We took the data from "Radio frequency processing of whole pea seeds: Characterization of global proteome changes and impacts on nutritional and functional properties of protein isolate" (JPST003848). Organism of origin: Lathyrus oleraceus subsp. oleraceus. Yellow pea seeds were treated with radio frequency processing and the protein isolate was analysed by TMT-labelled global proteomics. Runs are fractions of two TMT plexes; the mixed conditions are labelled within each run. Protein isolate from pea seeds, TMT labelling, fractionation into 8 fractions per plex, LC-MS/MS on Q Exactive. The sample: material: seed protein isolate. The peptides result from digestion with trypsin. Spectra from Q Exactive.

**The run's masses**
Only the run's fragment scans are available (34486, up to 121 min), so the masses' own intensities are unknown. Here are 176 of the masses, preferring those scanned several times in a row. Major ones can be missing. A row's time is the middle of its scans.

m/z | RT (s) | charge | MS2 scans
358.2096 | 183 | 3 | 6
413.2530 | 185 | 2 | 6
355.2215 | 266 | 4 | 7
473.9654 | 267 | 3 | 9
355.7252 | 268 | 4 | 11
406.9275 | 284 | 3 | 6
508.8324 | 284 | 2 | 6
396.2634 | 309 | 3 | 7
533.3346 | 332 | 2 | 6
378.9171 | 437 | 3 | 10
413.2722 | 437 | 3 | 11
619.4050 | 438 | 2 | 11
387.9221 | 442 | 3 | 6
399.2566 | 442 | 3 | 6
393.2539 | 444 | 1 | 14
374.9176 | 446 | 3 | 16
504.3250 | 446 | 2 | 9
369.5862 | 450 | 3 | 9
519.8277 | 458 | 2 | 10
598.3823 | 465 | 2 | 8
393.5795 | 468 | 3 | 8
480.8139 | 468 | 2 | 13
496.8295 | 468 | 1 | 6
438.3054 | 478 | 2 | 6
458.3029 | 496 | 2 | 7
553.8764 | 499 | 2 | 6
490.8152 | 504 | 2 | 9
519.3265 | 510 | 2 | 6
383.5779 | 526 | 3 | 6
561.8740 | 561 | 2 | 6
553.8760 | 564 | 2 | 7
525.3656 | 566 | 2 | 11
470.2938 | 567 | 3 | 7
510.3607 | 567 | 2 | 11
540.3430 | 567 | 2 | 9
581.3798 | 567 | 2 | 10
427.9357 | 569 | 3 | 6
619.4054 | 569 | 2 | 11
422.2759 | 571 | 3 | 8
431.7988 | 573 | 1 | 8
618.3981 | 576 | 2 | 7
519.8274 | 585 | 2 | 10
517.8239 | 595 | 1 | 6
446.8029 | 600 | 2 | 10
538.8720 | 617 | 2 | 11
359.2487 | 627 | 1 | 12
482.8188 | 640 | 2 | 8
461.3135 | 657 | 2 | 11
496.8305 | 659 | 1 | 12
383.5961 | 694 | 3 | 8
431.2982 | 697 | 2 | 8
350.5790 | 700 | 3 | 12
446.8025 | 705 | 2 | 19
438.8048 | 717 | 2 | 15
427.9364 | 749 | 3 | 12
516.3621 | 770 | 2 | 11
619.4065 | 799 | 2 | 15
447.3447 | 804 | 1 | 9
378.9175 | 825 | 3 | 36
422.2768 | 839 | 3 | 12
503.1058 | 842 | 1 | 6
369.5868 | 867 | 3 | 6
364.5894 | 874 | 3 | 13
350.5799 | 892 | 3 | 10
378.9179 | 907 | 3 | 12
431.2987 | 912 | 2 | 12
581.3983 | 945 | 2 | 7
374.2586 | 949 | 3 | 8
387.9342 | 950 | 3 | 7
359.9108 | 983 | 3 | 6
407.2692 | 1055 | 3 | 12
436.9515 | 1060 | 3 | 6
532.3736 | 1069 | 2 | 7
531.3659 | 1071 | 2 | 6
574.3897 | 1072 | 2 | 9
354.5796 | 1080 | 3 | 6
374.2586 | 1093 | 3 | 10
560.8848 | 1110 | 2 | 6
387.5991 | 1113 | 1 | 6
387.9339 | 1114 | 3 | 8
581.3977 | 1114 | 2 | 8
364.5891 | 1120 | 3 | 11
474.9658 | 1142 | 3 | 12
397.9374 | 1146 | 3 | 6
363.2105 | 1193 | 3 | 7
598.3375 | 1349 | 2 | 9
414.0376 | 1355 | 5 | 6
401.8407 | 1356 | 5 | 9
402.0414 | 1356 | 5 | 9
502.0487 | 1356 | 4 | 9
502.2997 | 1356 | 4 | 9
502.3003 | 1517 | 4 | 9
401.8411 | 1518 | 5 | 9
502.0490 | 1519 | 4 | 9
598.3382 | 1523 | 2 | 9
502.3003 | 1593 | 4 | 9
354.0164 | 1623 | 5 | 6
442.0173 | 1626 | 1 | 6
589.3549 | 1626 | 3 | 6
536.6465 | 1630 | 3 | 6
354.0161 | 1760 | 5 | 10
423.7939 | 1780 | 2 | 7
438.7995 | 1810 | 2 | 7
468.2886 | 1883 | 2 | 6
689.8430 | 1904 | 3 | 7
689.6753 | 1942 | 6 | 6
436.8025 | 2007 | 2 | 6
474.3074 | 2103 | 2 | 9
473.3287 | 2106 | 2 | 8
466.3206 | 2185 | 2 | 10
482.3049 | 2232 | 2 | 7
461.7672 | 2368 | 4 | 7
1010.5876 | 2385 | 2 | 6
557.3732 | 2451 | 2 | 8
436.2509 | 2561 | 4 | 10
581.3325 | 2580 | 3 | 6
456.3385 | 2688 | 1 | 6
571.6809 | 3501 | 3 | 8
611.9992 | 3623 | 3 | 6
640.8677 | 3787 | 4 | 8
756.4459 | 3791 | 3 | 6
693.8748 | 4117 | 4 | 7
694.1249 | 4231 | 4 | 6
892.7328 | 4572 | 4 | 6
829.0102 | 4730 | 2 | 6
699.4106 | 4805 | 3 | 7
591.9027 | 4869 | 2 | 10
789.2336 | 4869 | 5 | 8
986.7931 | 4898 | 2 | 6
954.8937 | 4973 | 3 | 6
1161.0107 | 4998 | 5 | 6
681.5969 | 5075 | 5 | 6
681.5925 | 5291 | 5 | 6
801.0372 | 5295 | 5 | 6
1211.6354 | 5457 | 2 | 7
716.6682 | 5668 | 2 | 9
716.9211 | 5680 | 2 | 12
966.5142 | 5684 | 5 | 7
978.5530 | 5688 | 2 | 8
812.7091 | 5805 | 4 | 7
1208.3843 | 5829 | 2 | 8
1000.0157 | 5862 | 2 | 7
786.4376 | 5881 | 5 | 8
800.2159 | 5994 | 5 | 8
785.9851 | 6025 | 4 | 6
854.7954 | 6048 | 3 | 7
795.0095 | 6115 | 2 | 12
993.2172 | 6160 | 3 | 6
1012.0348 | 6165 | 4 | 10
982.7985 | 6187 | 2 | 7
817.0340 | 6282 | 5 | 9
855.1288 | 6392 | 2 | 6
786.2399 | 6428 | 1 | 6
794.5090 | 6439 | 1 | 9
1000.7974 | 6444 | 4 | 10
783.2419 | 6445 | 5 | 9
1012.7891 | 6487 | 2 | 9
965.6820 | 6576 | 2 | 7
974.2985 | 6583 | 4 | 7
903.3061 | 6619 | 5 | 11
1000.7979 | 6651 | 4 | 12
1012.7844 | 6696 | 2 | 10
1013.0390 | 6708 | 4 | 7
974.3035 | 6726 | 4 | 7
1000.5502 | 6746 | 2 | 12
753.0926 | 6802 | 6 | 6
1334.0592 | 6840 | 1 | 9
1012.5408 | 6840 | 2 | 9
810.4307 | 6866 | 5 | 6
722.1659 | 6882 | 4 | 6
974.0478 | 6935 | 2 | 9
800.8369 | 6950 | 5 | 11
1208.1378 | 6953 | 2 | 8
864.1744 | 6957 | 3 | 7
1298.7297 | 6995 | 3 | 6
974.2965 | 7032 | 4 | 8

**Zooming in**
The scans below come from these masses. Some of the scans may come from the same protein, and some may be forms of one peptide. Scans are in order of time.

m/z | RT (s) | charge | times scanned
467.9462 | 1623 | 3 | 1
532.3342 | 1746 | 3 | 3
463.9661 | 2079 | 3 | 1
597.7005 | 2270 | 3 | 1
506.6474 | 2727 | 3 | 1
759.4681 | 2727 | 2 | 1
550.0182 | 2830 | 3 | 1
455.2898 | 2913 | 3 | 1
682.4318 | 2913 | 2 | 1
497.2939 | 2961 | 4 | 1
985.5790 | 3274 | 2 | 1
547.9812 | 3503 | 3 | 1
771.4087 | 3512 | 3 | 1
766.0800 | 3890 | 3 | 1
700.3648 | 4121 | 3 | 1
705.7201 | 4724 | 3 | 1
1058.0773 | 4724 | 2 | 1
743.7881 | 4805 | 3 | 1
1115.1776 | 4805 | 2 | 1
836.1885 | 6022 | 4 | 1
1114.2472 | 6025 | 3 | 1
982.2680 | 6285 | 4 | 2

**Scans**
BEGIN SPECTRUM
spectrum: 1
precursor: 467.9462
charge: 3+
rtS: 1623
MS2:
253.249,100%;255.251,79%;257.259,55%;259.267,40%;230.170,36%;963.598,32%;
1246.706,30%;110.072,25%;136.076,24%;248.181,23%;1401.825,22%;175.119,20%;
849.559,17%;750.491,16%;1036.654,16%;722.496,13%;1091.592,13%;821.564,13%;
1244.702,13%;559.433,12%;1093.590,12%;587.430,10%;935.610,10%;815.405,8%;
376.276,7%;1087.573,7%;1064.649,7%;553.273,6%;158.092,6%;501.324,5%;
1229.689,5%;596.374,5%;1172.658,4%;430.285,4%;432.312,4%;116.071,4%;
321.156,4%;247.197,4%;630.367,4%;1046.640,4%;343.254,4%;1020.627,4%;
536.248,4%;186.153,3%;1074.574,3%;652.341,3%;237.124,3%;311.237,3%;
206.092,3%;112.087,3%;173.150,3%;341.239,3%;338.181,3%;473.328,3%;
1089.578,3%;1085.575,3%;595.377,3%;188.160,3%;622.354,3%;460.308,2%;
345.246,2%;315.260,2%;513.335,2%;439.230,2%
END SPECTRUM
What it could be:
1) (+229.16)-K(+229.16)YVNTYR, very strong, 99%
Peak annotations: 230.170 (whole tag); 963.598 (b4); 136.076 (imm Y); 1401.825 (p); 175.119 (y1); 849.559 (b3); 750.491 (b2); 1036.654 (a5); 722.496 (a2); 821.564 (a3); 559.433 (a1); 587.430 (b1); 935.610 (a4); 815.405 (y6); 1064.649 (b5); 553.273 (y4); 158.092 (y1-NH3); 321.156 (y2-NH3); 1046.640 (b5-H2O); 536.248 (y4-NH3); 652.341 (y5); 112.087 (imm R-NH3); 338.181 (y2); 439.230 (y3)

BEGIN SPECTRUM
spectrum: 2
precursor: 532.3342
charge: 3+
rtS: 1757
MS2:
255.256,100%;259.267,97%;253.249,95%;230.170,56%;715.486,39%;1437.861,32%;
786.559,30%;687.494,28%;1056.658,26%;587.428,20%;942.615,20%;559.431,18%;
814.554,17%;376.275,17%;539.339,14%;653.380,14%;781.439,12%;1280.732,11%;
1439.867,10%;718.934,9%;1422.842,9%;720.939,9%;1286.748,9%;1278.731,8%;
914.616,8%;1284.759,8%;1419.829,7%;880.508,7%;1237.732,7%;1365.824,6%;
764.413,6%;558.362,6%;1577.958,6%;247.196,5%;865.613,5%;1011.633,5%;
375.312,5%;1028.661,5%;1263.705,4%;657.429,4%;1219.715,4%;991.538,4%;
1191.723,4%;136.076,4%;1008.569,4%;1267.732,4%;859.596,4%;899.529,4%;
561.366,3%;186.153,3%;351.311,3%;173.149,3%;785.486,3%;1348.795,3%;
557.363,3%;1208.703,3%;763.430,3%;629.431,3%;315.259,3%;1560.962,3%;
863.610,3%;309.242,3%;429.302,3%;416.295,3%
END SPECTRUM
What it could be:
1) (+229.16)-K(+229.16)LNANGYK(+229.16), weak, 40%
2) (+229.16)-K(+229.16)LNAGNYK(+229.16), very weak, 5%
3) something else, weak, 55%
Two adjacent residues could be the other way round.
Peak annotations (top candidate): 230.170 (whole tag); 786.559 (a3); 1056.658 (b6); 587.428 (b1); 559.431 (a1); 814.554 (b3); 376.275 (y1); 539.339 (y2); 781.439 (y5); 764.413 (y5-NH3); 1028.661 (a6); 1219.715 (b7); 991.538 (y7-NH3); 1191.723 (a7); 136.076 (imm Y); 1008.569 (y7)

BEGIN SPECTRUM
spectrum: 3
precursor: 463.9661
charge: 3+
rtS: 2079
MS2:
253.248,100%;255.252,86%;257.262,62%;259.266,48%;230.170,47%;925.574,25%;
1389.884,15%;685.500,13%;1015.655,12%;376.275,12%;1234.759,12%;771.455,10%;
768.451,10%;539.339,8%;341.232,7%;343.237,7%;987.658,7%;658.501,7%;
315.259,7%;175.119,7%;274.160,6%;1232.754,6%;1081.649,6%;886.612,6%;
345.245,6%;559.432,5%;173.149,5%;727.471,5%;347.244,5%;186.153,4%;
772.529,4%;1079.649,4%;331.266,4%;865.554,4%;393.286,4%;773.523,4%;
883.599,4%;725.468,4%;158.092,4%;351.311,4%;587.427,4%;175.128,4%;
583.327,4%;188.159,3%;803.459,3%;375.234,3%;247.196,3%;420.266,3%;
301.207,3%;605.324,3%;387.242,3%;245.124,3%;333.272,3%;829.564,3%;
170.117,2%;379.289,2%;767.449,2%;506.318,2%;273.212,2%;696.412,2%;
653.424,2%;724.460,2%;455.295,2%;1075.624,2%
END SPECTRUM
What it could be:
1) (+229.16)-K(+229.16)VVTELSR, strong, 90%
Peak annotations: 230.170 (whole tag); 1389.884 (p); 1015.655 (b5); 987.658 (a5); 658.501 (a2); 175.119 (y1); 886.612 (b4); 559.432 (a1); 393.286 (b3²⁺); 158.092 (y1-NH3); 587.427 (b1); 803.459 (y7); 375.234 (y3); 605.324 (y5); 245.124 (y2-NH3)

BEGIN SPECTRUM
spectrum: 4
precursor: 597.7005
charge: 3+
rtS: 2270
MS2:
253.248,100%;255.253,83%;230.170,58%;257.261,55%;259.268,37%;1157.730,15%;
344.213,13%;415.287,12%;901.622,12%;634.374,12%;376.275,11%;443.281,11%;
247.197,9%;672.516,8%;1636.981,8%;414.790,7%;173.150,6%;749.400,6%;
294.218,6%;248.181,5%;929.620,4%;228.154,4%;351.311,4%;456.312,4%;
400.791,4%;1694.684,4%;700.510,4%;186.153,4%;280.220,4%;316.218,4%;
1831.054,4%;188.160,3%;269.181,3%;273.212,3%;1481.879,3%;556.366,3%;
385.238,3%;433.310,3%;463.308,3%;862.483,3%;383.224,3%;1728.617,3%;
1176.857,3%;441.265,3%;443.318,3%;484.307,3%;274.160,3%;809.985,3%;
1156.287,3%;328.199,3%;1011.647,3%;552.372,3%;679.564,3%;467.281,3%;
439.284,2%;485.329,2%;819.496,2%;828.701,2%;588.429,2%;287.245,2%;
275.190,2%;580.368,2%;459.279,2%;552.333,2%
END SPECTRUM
What it could be:
1) (+229.16)-K(+229.16)LQTLDGNSK(+229.16), strong, 90%
Peak annotations: 230.170 (whole tag); 1157.730 (b6); 901.622 (a4); 634.374 (y4); 376.275 (y1); 672.516 (a2); 414.790 (b3²⁺); 749.400 (y5); 294.218 (b1²⁺); 929.620 (b4); 456.312 (b4-H2O²⁺); 700.510 (b2); 463.308 (y2); 862.483 (y6)

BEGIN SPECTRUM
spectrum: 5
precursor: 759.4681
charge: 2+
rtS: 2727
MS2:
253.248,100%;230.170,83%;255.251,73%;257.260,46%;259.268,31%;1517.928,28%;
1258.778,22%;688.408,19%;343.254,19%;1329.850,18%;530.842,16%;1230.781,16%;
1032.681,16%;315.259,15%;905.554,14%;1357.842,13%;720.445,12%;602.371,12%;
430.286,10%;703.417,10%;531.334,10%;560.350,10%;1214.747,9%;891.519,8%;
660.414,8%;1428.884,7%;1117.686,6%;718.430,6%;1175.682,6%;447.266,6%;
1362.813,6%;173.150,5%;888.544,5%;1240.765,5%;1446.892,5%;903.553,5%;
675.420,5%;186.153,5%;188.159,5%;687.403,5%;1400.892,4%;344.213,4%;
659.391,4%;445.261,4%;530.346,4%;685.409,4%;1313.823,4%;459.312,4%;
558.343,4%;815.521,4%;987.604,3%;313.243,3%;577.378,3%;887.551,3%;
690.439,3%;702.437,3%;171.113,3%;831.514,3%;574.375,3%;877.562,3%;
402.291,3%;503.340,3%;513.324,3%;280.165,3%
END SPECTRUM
What it could be:
1) (+229.16)-LSTATK(+229.16)PTVAA, very strong, 99%
Peak annotations: 230.170 (whole tag); 1517.928 (p); 1258.778 (b8); 343.254 (b1); 1329.850 (a9); 530.842 (b6²⁺); 1230.781 (a8); 315.259 (a1); 1357.842 (b9); 602.371 (b4); 430.286 (b2); 703.417 (b5); 531.334 (b3); 1428.884 (b10); 1175.682 (y10); 1240.765 (b8-H2O); 675.420 (a5); 1400.892 (a10); 530.346 (internal ATK(+229.16)); 685.409 (b5-H2O); 815.521 (y6); 987.604 (y8); 574.375 (a4); 402.291 (a2); 503.340 (a3); 513.324 (b3-H2O)

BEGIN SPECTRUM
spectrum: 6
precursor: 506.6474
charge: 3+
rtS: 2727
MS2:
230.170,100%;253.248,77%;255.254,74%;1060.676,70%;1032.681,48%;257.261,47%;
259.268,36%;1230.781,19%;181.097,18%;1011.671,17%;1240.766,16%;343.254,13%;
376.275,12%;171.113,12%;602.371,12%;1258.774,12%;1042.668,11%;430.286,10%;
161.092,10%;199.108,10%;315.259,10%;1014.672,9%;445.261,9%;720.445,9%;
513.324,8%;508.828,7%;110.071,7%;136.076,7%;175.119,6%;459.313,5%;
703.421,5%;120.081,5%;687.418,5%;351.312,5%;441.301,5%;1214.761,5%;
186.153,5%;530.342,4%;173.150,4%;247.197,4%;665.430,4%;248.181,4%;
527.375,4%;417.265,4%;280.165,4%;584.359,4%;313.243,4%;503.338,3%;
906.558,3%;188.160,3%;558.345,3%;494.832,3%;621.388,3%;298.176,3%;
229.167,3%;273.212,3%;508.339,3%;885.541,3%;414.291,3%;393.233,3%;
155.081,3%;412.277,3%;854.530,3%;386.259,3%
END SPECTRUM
The same neutral mass as scan 5, in a different charge state and at about the same time. Shared peaks include that scan's b1, b2, b4, b5 and b8.
What it could be:
1) (+229.16)-LSTATK(+229.16)PTVAA, very strong, 99%
Peak annotations: 230.170 (whole tag); 1060.676 (b6); 1032.681 (a6); 1230.781 (a8); 1240.766 (b8-H2O); 343.254 (b1); 602.371 (b4); 1258.774 (b8); 1042.668 (b6-H2O); 430.286 (b2); 161.092 (y2); 315.259 (a1); 513.324 (b3-H2O); 703.421 (b5); 280.165 (internal PTV-H2O); 584.359 (b4-H2O); 503.338 (a3); 298.176 (internal PTV); 412.277 (b2-H2O)

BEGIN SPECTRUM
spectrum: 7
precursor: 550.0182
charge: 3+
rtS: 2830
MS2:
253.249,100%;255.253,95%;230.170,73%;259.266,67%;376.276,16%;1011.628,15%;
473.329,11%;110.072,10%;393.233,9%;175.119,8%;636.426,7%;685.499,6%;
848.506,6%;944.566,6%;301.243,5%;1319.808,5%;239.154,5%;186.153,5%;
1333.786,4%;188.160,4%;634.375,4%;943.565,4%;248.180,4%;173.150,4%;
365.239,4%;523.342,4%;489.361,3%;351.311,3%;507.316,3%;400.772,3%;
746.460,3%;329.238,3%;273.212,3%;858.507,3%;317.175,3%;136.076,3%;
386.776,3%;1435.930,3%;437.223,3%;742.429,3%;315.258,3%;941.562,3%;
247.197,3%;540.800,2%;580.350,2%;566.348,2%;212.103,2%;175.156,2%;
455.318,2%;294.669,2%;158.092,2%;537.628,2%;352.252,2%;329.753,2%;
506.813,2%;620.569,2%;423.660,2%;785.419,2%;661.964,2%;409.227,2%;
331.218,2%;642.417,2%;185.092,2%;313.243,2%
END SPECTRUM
What it could be:
1) (+229.16)-VK(+229.16)NPDFLK(+229.16), moderate, 75%
2) something else, very weak, 25%
Peak annotations: 230.170 (whole tag); 376.276 (y1); 636.426 (y3); 848.506 (y5); 301.243 (a1); 1319.808 (y7); 489.361 (y2); 400.772 (b3²⁺); 329.238 (b1); 580.350 (b6²⁺); 506.813 (b5²⁺)

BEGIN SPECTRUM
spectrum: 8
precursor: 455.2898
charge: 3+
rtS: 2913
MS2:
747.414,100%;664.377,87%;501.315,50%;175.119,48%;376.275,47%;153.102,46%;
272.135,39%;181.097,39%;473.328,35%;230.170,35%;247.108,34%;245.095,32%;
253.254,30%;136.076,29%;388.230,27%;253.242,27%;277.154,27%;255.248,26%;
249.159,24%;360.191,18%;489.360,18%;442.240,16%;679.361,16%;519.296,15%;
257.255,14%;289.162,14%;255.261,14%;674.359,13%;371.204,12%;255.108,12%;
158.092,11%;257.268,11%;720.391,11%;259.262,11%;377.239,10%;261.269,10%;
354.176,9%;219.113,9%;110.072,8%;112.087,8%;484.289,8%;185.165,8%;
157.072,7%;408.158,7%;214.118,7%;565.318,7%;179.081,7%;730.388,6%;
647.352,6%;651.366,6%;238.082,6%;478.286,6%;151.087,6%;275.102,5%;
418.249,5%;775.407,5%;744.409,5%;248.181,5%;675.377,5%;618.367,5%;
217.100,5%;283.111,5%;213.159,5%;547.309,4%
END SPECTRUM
What it could be:
1) (+229.16)-STTVGSILK(+229.16), strong, 90%
Peak annotations: 376.275 (y1); 230.170 (whole tag); 489.360 (y2); 519.296 (b3); 418.249 (b2); 744.409 (b6-H2O); 618.367 (b4)

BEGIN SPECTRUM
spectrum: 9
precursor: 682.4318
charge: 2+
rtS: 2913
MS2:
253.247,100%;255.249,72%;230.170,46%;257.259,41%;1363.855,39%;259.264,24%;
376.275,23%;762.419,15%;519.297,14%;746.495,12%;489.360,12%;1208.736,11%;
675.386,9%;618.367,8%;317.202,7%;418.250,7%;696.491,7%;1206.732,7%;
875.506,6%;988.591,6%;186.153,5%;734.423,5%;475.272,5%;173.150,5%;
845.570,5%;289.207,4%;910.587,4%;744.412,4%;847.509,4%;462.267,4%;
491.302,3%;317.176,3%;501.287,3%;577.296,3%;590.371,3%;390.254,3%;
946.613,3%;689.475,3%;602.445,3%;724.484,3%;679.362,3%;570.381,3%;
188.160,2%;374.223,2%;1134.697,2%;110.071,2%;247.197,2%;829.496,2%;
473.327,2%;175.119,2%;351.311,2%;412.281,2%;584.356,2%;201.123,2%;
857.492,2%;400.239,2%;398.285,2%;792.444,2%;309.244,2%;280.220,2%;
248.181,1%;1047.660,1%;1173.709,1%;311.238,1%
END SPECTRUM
Same neutral mass as scan 8, in a different charge state and at about the same time. The peaks in common include that scan's b2, b3, b4, y1 and y2.
What it could be:
1) (+229.16)-STTVGSILK(+229.16), very strong, 99%
Peak annotations: 230.170 (whole tag); 1363.855 (p); 376.275 (y1); 762.419 (b6); 519.297 (b3); 746.495 (y5); 489.360 (y2); 675.386 (b5); 618.367 (b4); 317.202 (b1); 418.250 (b2); 875.506 (b7); 988.591 (b8); 734.423 (a6); 845.570 (y6); 289.207 (a1); 744.412 (b6-H2O); 847.509 (a7); 491.302 (a3); 501.287 (b3-H2O); 590.371 (a4); 390.254 (a2); 946.613 (y7); 689.475 (y4); 602.445 (y3); 857.492 (b7-H2O); 400.239 (b2-H2O); 1047.660 (y8)

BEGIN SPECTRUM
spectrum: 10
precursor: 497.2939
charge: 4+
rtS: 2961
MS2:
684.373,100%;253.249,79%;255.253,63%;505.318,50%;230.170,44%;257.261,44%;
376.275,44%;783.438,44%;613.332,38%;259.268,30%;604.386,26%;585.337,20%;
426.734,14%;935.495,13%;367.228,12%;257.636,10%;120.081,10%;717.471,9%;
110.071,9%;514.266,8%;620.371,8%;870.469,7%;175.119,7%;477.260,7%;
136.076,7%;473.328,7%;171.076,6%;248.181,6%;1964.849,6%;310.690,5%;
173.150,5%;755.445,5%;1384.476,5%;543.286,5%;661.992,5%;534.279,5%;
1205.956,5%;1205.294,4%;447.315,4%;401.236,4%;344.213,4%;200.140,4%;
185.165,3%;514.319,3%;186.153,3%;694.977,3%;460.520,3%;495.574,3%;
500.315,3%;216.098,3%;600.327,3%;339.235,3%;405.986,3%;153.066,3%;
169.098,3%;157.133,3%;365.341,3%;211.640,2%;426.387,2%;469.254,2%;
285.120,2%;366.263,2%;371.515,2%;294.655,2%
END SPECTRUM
What it could be:
1) (+229.16)-HM(+15.99)VAVSTNLALVEK(+229.16), very strong, 99%
Peak annotations: 684.373 (b4); 505.318 (y2); 230.170 (whole tag); 376.275 (y1); 783.438 (b5); 613.332 (b3); 604.386 (y3); 585.337 (a3); 426.734 (b6-H2O²⁺); 367.228 (b1); 257.636 (b2²⁺); 717.471 (y4); 110.071 (imm H); 514.266 (b2); 620.371 (b4-CH4SO); 870.469 (b6); 477.260 (b7-H2O²⁺); 755.445 (a5); 543.286 (b8²⁺); 534.279 (b8-H2O²⁺); 344.213 (y11⁴⁺); 216.098 (internal TN); 339.235 (a1)

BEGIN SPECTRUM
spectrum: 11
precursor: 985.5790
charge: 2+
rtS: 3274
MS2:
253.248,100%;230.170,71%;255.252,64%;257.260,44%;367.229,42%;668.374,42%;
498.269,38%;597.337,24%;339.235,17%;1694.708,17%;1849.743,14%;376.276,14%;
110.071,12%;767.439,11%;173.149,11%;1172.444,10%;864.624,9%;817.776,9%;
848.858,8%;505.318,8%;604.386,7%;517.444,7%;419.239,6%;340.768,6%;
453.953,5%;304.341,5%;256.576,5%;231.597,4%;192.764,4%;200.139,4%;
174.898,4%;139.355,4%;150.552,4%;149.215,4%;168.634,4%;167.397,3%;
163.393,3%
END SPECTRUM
Against scan 10, this peptide measures about 16.00 Da lighter. Shared peaks include scan 10's b1, y1, y2 and y3. Moved by the same mass: that scan's b2 to 498.269, b3 to 597.337, b4 to 668.374, b5 to 767.439.
What it could be:
1) (+229.16)-HMVAVSTNLALVEK(+229.16), very strong, 99%
Peak annotations: 230.170 (whole tag); 367.229 (b1); 668.374 (b4); 498.269 (b2); 597.337 (b3); 339.235 (a1); 376.276 (y1); 110.071 (imm H); 767.439 (b5); 505.318 (y2); 604.386 (y3)

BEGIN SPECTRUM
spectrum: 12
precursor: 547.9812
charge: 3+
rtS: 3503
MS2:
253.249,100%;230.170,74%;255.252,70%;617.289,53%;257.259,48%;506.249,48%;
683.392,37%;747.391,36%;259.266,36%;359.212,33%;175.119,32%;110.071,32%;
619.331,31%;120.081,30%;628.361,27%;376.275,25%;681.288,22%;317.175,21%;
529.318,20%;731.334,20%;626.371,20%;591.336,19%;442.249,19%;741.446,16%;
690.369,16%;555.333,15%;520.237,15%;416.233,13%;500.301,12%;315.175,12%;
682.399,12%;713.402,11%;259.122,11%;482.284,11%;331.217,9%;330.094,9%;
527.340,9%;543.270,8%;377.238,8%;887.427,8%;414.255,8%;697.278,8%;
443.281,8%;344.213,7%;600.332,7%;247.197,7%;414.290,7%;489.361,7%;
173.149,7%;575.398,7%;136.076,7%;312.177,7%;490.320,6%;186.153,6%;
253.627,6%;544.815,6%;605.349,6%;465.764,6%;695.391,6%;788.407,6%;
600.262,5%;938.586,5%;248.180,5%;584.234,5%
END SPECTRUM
What it could be:
1) (+229.16)-NVGQLLAIYEHR, moderate, 80%
2) something else, very weak, 20%
Peak annotations: 230.170 (whole tag); 175.119 (y1); 110.071 (imm H); 628.361 (b4); 741.446 (b5); 500.301 (b3); 443.281 (b2); 344.213 (b1); 600.332 (y10²⁺); 136.076 (imm Y); 312.177 (y2); 788.407 (y6)

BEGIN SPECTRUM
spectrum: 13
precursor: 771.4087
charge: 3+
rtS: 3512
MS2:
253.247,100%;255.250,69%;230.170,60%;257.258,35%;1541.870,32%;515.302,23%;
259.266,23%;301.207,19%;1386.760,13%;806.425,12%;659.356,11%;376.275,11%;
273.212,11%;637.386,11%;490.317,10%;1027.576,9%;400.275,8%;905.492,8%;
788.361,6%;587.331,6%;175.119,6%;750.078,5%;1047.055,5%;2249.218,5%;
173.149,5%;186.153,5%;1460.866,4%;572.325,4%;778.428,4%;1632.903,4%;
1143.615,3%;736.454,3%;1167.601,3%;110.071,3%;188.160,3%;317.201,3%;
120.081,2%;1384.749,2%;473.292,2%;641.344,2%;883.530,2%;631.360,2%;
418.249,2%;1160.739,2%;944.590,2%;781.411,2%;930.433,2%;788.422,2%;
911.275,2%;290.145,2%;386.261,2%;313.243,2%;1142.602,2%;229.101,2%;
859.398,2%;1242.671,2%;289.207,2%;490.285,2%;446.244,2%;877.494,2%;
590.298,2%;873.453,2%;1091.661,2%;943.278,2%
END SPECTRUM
What it could be:
1) (+229.16)-SEGSM(+15.99)DAANLFK(+229.16)PMLAR, strong, 90%
Peak annotations: 230.170 (whole tag); 788.361 (b6-CH4SO); 587.331 (y5); 175.119 (y1); 750.078 (p-CH4SO³⁺); 1460.866 (y11); 317.201 (b1); 120.081 (imm F); 418.249 (a2); 944.590 (y6); 930.433 (b8-CH4SO); 859.398 (b7-CH4SO); 289.207 (a1); 490.285 (y4); 446.244 (b2); 590.298 (b4); 1091.661 (y7)
Likely interfering peptide: (+229.16)-AVDGSFVFNK(+229.16)/2 at m/z 771.44, with 376.275 (y1); 400.275 (b2); 490.317 (y2); 515.302 (b3); 572.325 (b4); 637.386 (y3); 659.356 (b5); 736.454 (y4); 806.425 (b6); 905.492 (b7); 1027.576 (y7); 1142.602 (y8)

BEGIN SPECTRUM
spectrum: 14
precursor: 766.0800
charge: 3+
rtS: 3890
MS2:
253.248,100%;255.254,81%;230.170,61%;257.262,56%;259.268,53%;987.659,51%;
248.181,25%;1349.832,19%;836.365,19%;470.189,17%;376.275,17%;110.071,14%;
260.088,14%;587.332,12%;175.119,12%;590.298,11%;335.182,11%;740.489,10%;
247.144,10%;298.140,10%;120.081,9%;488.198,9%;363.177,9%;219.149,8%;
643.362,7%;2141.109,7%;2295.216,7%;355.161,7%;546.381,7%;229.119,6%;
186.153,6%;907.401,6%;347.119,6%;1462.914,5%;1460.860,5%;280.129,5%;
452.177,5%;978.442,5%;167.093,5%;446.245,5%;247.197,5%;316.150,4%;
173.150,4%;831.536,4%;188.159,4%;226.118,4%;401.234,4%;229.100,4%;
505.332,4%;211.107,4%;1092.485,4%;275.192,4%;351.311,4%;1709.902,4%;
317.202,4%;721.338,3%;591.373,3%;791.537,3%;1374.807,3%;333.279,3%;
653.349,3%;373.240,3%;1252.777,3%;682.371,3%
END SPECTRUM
Compared with scan 13, the neutral mass is about 15.99 Da lighter. Recurring here: scan 13's b1, b2, b4, y1, y5 and y11.
What it could be:
1) (+229.16)-SEGSMDAANLFK(+229.16)PMLAR, strong, 90%
Peak annotations: 230.170 (whole tag); 836.365 (b6); 587.332 (y5); 175.119 (y1); 590.298 (b4); 120.081 (imm F); 907.401 (b7); 1460.860 (y11); 978.442 (b8); 446.245 (b2); 1092.485 (b9); 1709.902 (b12); 317.202 (b1); 721.338 (b5)

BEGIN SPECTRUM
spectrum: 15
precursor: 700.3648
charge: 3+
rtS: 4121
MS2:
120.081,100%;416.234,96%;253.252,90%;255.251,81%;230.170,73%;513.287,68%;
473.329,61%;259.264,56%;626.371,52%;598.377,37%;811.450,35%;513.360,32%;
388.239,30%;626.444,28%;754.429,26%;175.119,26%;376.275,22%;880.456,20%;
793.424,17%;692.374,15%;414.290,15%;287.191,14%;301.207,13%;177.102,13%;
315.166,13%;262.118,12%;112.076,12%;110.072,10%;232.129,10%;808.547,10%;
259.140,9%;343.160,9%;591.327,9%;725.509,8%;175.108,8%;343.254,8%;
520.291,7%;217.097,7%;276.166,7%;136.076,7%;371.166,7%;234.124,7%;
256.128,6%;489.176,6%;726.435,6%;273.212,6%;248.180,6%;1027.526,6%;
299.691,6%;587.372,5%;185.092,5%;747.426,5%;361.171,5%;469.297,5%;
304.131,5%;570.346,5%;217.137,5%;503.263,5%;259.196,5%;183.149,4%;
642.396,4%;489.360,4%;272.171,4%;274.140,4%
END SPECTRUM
What it could be:
1) (+229.16)-GEPIQGFNFSTTAMITR, very strong, 99%
Peak annotations: 120.081 (imm F); 416.234 (b2); 230.170 (whole tag); 513.287 (b3); 626.371 (b4); 598.377 (a4); 811.450 (b6); 388.239 (a2); 754.429 (b5); 175.119 (y1); 880.456 (y8); 793.424 (y7); 692.374 (y6); 287.191 (b1); 262.118 (internal FN); 259.140 (y2-NH3); 591.327 (y5); 520.291 (y4); 276.166 (y2); 234.124 (internal FN-CO); 256.128 (internal TTA-H2O); 726.435 (a5); 1027.526 (y9); 361.171 (internal STTA); 304.131 (internal TAM); 503.263 (y4-NH3); 259.196 (a1); 274.140 (internal TTA)

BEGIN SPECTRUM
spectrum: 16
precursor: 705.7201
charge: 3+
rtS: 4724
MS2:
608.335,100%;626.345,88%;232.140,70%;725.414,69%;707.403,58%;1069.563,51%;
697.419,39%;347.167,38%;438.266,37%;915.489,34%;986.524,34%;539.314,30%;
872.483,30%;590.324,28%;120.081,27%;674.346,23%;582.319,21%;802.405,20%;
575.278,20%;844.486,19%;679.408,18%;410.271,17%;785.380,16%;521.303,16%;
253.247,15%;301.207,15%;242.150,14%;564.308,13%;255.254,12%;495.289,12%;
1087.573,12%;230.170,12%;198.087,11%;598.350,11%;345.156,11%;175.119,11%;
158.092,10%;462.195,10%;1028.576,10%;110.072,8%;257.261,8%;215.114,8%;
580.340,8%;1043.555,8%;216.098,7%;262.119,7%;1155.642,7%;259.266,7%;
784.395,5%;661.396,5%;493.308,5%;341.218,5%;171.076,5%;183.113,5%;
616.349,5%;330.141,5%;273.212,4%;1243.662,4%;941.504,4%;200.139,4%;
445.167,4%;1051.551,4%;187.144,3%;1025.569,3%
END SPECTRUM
What it could be:
1) (+229.16)-AHTSVFNTLLQVLDDGR, very strong, 99%
Peak annotations: 608.335 (b4-H2O); 626.345 (b4); 232.140 (y2); 725.414 (b5); 707.403 (b5-H2O); 1069.563 (b8-H2O); 697.419 (a5); 347.167 (y3); 438.266 (b2); 915.489 (y8); 986.524 (b7); 539.314 (b3); 872.483 (b6); 120.081 (imm F); 674.346 (y6); 802.405 (y7); 575.278 (y5); 844.486 (a6); 410.271 (a2); 785.380 (y7-NH3); 521.303 (b3-H2O); 301.207 (b1); 242.150 (internal LQ); 1087.573 (b8); 230.170 (whole tag); 198.087 (internal NT-H2O); 598.350 (a4); 175.119 (y1); 158.092 (y1-NH3); 462.195 (y4); 1028.576 (y9); 110.072 (imm H); 215.114 (y2-NH3); 216.098 (internal NT); 262.119 (internal FN); 784.395 (y7-H2O); 341.218 (internal LQV); 330.141 (y3-NH3); 273.212 (a1); 1243.662 (y11); 445.167 (y4-NH3)

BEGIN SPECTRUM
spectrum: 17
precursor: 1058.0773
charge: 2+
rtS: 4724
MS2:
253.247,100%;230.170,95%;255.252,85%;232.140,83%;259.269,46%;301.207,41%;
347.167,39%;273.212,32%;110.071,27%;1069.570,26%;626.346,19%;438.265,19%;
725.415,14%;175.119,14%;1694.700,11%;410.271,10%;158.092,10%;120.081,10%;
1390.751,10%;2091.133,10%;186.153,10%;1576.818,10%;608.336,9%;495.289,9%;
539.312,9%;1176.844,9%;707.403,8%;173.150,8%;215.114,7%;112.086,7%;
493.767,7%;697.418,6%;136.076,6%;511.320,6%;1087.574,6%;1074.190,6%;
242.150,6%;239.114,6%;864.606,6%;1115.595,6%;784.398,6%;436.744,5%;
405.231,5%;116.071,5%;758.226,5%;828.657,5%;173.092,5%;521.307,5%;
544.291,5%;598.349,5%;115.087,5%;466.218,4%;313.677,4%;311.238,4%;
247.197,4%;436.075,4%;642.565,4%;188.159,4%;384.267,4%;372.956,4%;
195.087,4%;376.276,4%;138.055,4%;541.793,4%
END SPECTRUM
The same neutral mass as scan 16, at another charge and at about the same time. Recurring here: that scan's b2, b3, b4, b5, b8, y1, y2 and y3.
What it could be:
1) (+229.16)-AHTSVFNTLLQVLDDGR, very strong, 99%
Peak annotations: 230.170 (whole tag); 232.140 (y2); 301.207 (b1); 347.167 (y3); 273.212 (a1); 110.071 (imm H); 1069.570 (b8-H2O); 626.346 (b4); 438.265 (b2); 725.415 (b5); 175.119 (y1); 410.271 (a2); 158.092 (y1-NH3); 120.081 (imm F); 608.336 (b4-H2O); 539.312 (b3); 707.403 (b5-H2O); 215.114 (y2-NH3); 112.086 (imm R-NH3); 697.418 (a5); 511.320 (a3); 1087.574 (b8); 242.150 (internal LQ); 239.114 (internal HT); 784.398 (y7-H2O); 521.307 (b3-H2O); 544.291 (b8²⁺); 598.349 (a4)

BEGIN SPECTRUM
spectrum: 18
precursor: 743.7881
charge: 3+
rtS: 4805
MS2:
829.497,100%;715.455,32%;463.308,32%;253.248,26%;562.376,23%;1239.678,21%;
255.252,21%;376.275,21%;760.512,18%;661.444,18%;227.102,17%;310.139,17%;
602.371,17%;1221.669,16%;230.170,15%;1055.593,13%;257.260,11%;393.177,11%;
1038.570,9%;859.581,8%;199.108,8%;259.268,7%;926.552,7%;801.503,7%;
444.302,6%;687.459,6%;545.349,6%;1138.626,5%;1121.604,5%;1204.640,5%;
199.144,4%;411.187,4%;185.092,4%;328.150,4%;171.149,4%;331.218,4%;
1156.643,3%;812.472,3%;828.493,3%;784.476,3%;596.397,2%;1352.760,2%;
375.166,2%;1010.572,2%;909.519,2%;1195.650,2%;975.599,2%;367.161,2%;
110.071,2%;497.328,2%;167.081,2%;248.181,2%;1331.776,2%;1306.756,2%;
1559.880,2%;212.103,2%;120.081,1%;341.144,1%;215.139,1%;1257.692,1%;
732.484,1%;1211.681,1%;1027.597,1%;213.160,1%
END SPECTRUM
What it could be:
1) (+229.16)-TITGLNPETTLVVVVSK(+229.16), very strong, 99%
Peak annotations: 829.497 (b6); 715.455 (b5); 463.308 (y2); 562.376 (y3); 1239.678 (b10-H2O); 376.275 (y1); 760.512 (y5); 661.444 (y4); 227.102 (internal PE); 310.139 (internal PET-H2O); 602.371 (b4); 230.170 (whole tag); 1055.593 (b8); 1038.570 (b8-NH3); 859.581 (y6); 199.108 (internal PE-CO); 926.552 (b7); 801.503 (a6); 444.302 (b2); 687.459 (a5); 545.349 (b3); 1138.626 (b9-H2O); 199.144 (internal VV); 328.150 (internal PET); 171.149 (internal VV-CO); 331.218 (b1); 1156.643 (b9); 812.472 (b6-NH3); 1352.760 (b11-H2O); 909.519 (b7-NH3); 212.103 (internal NP); 341.144 (internal NPE); 215.139 (internal IT); 1257.692 (b10); 1027.597 (a8); 213.160 (internal LV)

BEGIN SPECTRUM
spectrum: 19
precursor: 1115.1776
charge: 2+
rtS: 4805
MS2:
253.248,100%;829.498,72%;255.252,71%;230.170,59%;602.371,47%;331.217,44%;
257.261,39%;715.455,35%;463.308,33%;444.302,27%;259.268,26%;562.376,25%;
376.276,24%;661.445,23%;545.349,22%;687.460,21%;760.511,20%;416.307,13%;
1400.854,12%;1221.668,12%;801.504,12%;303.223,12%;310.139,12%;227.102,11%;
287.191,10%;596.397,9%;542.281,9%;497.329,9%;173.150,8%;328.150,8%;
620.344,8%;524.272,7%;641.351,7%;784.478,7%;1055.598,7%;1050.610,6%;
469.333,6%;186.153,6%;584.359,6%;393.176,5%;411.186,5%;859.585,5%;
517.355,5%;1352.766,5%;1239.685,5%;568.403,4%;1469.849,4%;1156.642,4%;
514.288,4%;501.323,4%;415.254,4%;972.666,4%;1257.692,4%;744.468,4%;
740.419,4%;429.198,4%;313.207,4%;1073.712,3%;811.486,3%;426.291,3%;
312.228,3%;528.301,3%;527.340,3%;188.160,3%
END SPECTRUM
The same neutral mass as scan 18, in a different charge state and at about the same time. The peaks in common include scan 18's b9, b10, y1, y2, y3, y4, y5 and y6.
What it could be:
1) (+229.16)-TITGLNPETTLVVVVSK(+229.16), very strong, 99%
Peak annotations: 829.498 (b6); 230.170 (whole tag); 602.371 (b4); 331.217 (b1); 715.455 (b5); 463.308 (y2); 444.302 (b2); 562.376 (y3); 376.276 (y1); 661.445 (y4); 545.349 (b3); 687.460 (a5); 760.511 (y5); 416.307 (a2); 1400.854 (y11); 801.504 (a6); 303.223 (a1); 310.139 (internal PET-H2O); 227.102 (internal PE); 542.281 (internal PETTL); 328.150 (internal PET); 641.351 (internal PETTLV); 1055.598 (b8); 584.359 (b4-H2O); 859.585 (y6); 517.355 (a3); 1352.766 (b11-H2O); 1239.685 (b10-H2O); 1469.849 (b12); 1156.642 (b9); 415.254 (internal TTLV); 972.666 (y7); 1257.692 (b10); 429.198 (internal PETT); 1073.712 (y8); 811.486 (b6-H2O); 426.291 (b2-H2O); 312.228 (internal LVV); 527.340 (b3-H2O)

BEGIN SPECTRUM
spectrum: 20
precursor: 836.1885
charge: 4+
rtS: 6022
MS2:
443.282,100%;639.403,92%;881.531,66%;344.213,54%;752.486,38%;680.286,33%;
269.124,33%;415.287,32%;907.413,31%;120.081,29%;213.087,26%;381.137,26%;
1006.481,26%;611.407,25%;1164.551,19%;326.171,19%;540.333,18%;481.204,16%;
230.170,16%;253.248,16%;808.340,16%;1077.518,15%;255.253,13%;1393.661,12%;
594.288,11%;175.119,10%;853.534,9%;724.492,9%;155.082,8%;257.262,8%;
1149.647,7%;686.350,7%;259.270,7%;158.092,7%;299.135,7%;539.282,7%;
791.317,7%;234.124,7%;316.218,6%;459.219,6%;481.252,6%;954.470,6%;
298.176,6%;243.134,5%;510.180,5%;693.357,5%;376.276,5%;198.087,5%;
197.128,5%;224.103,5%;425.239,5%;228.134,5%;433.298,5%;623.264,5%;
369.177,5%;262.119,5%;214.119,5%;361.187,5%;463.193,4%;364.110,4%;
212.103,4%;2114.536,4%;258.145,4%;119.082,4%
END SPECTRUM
What it could be:
1) [+229.1629]-DVPVIEPGNPDIVNFITQSAVVQGLEGC[+45.9877]R, strong, 90%
Peak annotations: 680.286 (y6); 269.124 (internal PGN); 907.413 (y8); 120.081 (imm F); 381.137 (y3); 1006.481 (y9); 1164.551 (y11); 326.171 (internal PDI); 481.204 (internal PGNPD); 230.170 (whole tag); 808.340 (y7); 1077.518 (y10); 1393.661 (y13); 594.288 (internal PGNPDI); 175.119 (y1); 686.350 (internal PDIVNF); 158.092 (y1-NH3); 539.282 (internal PDIVN); 791.317 (y7-NH3); 510.180 (y4); 425.239 (internal PDIV); 623.264 (y5); 361.187 (internal VNF); 364.110 (y3-NH3); 258.145 (internal SAV)

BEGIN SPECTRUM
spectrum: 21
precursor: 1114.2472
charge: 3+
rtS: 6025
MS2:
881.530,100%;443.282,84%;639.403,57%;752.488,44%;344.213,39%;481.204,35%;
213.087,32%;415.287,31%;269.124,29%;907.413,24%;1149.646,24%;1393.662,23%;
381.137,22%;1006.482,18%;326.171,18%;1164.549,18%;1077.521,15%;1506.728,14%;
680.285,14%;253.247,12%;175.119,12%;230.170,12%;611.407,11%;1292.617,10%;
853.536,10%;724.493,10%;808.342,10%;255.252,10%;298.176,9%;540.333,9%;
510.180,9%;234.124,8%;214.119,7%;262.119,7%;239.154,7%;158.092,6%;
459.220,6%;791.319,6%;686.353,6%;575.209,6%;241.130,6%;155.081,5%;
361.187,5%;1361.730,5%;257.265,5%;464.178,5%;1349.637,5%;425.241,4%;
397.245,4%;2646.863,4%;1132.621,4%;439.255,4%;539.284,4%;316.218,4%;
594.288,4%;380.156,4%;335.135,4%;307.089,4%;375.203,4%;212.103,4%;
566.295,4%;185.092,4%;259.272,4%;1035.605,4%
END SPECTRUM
What it could be:
1) [+229.1629]-NVPVIEPGNPDIVNFITQSAVVQGLEGC[+45.9877]R, strong, 90%
Peak annotations: 881.530 (b6); 443.282 (b2); 639.403 (b4); 752.488 (b5); 344.213 (b1); 481.204 (internal PGNPD); 213.087 (internal PD); 415.287 (a2); 269.124 (internal PGN); 907.413 (y8); 1149.646 (b9); 1393.662 (y13); 381.137 (y3); 1006.482 (y9); 326.171 (internal PDI); 1164.549 (y11); 1077.521 (y10); 1506.728 (y14); 680.285 (y6); 175.119 (y1); 230.170 (whole tag); 611.407 (a4); 1292.617 (y12); 853.536 (a6); 724.493 (a5); 808.342 (y7); 540.333 (b3); 510.180 (y4); 234.124 (internal NF-CO); 214.119 (internal VN); 262.119 (internal NF); 158.092 (y1-NH3); 791.319 (y7-NH3); 686.353 (internal PDIVNF); 155.081 (internal PG); 361.187 (internal VNF); 1361.730 (b11); 425.241 (internal PDIV); 1132.621 (b9-NH3); 439.255 (internal PVIE); 539.284 (internal PDIVN); 316.218 (a1); 594.288 (internal PGNPDI); 307.089 (y2-NH3); 375.203 (internal NFI); 212.103 (internal NP); 185.092 (internal PD-CO); 1035.605 (b8)

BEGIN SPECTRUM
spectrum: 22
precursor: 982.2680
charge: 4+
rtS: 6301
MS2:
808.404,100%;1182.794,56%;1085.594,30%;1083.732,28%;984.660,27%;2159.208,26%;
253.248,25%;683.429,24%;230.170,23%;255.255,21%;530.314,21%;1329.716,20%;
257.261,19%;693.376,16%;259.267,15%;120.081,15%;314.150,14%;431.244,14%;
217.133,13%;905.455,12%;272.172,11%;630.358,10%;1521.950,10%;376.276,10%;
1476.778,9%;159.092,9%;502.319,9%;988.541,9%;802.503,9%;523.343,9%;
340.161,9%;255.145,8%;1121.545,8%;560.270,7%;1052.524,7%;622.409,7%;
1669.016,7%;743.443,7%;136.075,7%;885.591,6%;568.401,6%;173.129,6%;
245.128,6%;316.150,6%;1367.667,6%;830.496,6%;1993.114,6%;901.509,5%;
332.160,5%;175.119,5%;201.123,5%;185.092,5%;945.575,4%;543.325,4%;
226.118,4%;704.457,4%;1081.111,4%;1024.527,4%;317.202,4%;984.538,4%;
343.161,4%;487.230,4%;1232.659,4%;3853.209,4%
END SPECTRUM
What it could be:
1) (+229.16)-SNVYDPFSLDVWDPLK(+229.16)DFPFPSSALSASLPR, moderate, 75%
2) something else, very weak, 25%
Peak annotations: 808.404 (b5); 1085.594 (y11); 2159.208 (y18); 683.429 (internal DPLK(+229.16)); 230.170 (whole tag); 530.314 (b3); 1329.716 (y13); 693.376 (b4); 120.081 (imm F); 314.150 (internal PFS-H2O); 431.244 (b2); 217.133 (internal PF-CO); 905.455 (b6); 272.172 (y2); 630.358 (y6); 1476.778 (y14); 159.092 (imm W); 502.319 (a3); 988.541 (y10); 255.145 (y2-NH3); 1121.545 (b8-H2O); 560.270 (internal PFSLD); 1052.524 (b7); 743.443 (y7); 136.075 (imm Y); 568.401 (internal PLK(+229.16)); 173.129 (internal SL-CO); 245.128 (internal PF); 316.150 (internal SLD); 1367.667 (b10); 830.496 (internal PLK(+229.16)DF); 901.509 (y9); 332.160 (internal PFS); 175.119 (y1); 201.123 (internal SL); 185.092 (internal PS); 543.325 (y5); 1024.527 (a7); 317.202 (b1); 343.161 (internal PSSA); 1232.659 (y12)

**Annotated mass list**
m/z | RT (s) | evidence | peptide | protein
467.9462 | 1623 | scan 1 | (+229.16)-K(+229.16)YVNTYR | 40S ribosomal protein S6 (A0A9D4VMF3)
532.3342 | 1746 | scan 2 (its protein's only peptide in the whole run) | (+229.16)-K(+229.16)LNANGYK(+229.16) (only a guess) | Serine aminopeptidase S33 domain-containing protein (A0A9D5BBR5), if the peptide is right (rests on one peptide)
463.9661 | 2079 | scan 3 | (+229.16)-K(+229.16)VVTELSR | Chaperone protein ClpB1 (A0A9D4XD03)
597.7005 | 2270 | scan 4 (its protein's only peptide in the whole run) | (+229.16)-K(+229.16)LQTLDGNSK(+229.16) | Signal recognition particle subunit SRP68 (A0A9D4VHR4) (rests on one peptide)
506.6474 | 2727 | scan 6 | (+229.16)-LSTATK(+229.16)PTVAA | 40S ribosomal protein S6 (A0A9D4VMF3)
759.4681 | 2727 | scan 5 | (+229.16)-LSTATK(+229.16)PTVAA | 40S ribosomal protein S6 (A0A9D4VMF3)
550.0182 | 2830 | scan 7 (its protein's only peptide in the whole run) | (+229.16)-VK(+229.16)NPDFLK(+229.16) (uncertain) | Rhodanese domain-containing protein (A0A9D4YLM4), if the peptide is right (rests on one peptide)
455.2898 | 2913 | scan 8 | (+229.16)-STTVGSILK(+229.16) | SNF1- protein kinase regulatory subunit gamma-1-like (A0A9D5BC72)
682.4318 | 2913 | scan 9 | (+229.16)-STTVGSILK(+229.16) | SNF1- protein kinase regulatory subunit gamma-1-like (A0A9D5BC72)
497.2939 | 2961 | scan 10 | (+229.16)-HM(+15.99)VAVSTNLALVEK(+229.16) | Glucose-6-phosphate isomerase (A0A9D5BGG4)
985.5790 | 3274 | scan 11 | (+229.16)-HMVAVSTNLALVEK(+229.16) | Glucose-6-phosphate isomerase (A0A9D5BGG4)
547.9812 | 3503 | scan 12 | (+229.16)-NVGQLLAIYEHR (uncertain) | Glucose-6-phosphate isomerase (A0A9D5BGG4), if the peptide is right
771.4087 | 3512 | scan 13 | (+229.16)-SEGSM(+15.99)DAANLFK(+229.16)PMLAR | a variant or close relative of Chaperone protein ClpB1 (A0A9D4XD03)
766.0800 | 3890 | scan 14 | (+229.16)-SEGSMDAANLFK(+229.16)PMLAR | a variant or close relative of Chaperone protein ClpB1 (A0A9D4XD03)
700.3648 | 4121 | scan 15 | (+229.16)-GEPIQGFNFSTTAMITR | Glucose-6-phosphate isomerase (A0A9D5BGG4)
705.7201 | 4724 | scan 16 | (+229.16)-AHTSVFNTLLQVLDDGR | Chaperone protein ClpB1 (A0A9D4XD03)
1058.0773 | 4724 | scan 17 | (+229.16)-AHTSVFNTLLQVLDDGR | Chaperone protein ClpB1 (A0A9D4XD03)
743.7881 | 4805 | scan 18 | (+229.16)-TITGLNPETTLVVVVSK(+229.16) | Glucose-6-phosphate isomerase (A0A9D5BGG4)
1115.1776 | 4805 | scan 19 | (+229.16)-TITGLNPETTLVVVVSK(+229.16) | Glucose-6-phosphate isomerase (A0A9D5BGG4)
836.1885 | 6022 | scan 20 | [+229.1629]-DVPVIEPGNPDIVNFITQSAVVQGLEGC[+45.9877]R | SNF1- protein kinase regulatory subunit gamma-1-like (A0A9D5BC72) (or a close relative)
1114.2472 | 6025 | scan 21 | [+229.1629]-NVPVIEPGNPDIVNFITQSAVVQGLEGC[+45.9877]R | SNF1- protein kinase regulatory subunit gamma-1-like (A0A9D5BC72)
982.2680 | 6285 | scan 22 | (+229.16)-SNVYDPFSLDVWDPLK(+229.16)DFPFPSSALSASLPR (uncertain) | -

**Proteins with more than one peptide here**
- Scans 1, 5 and 6: 2 peptides of 40S ribosomal protein S6 (KIW84_072990, A0A9D4VMF3). These scans cover residues 157-163 and 239-249 of its 249 residues.
- Scans 3, 13, 14, 16 and 17: 3 peptides of Chaperone protein ClpB1 (KIW84_041583, A0A9D4XD03) or of its close relatives.
- Scans 8, 9, 20 and 21: 3 peptides of SNF1- protein kinase regulatory subunit gamma-1-like (KIW84_023623, A0A9D5BC72). These scans cover residues 208-216 and 246-274 of its 449 residues. 1 of the peptides could also come from a close relative.
- Scans 10, 11, 15, 18 and 19: 3 peptides of Glucose-6-phosphate isomerase (KIW84_011990, A0A9D5BGG4). These scans cover residues 197-213, 243-256 and 533-549 of its 568 residues. Scan 12 may belong here too.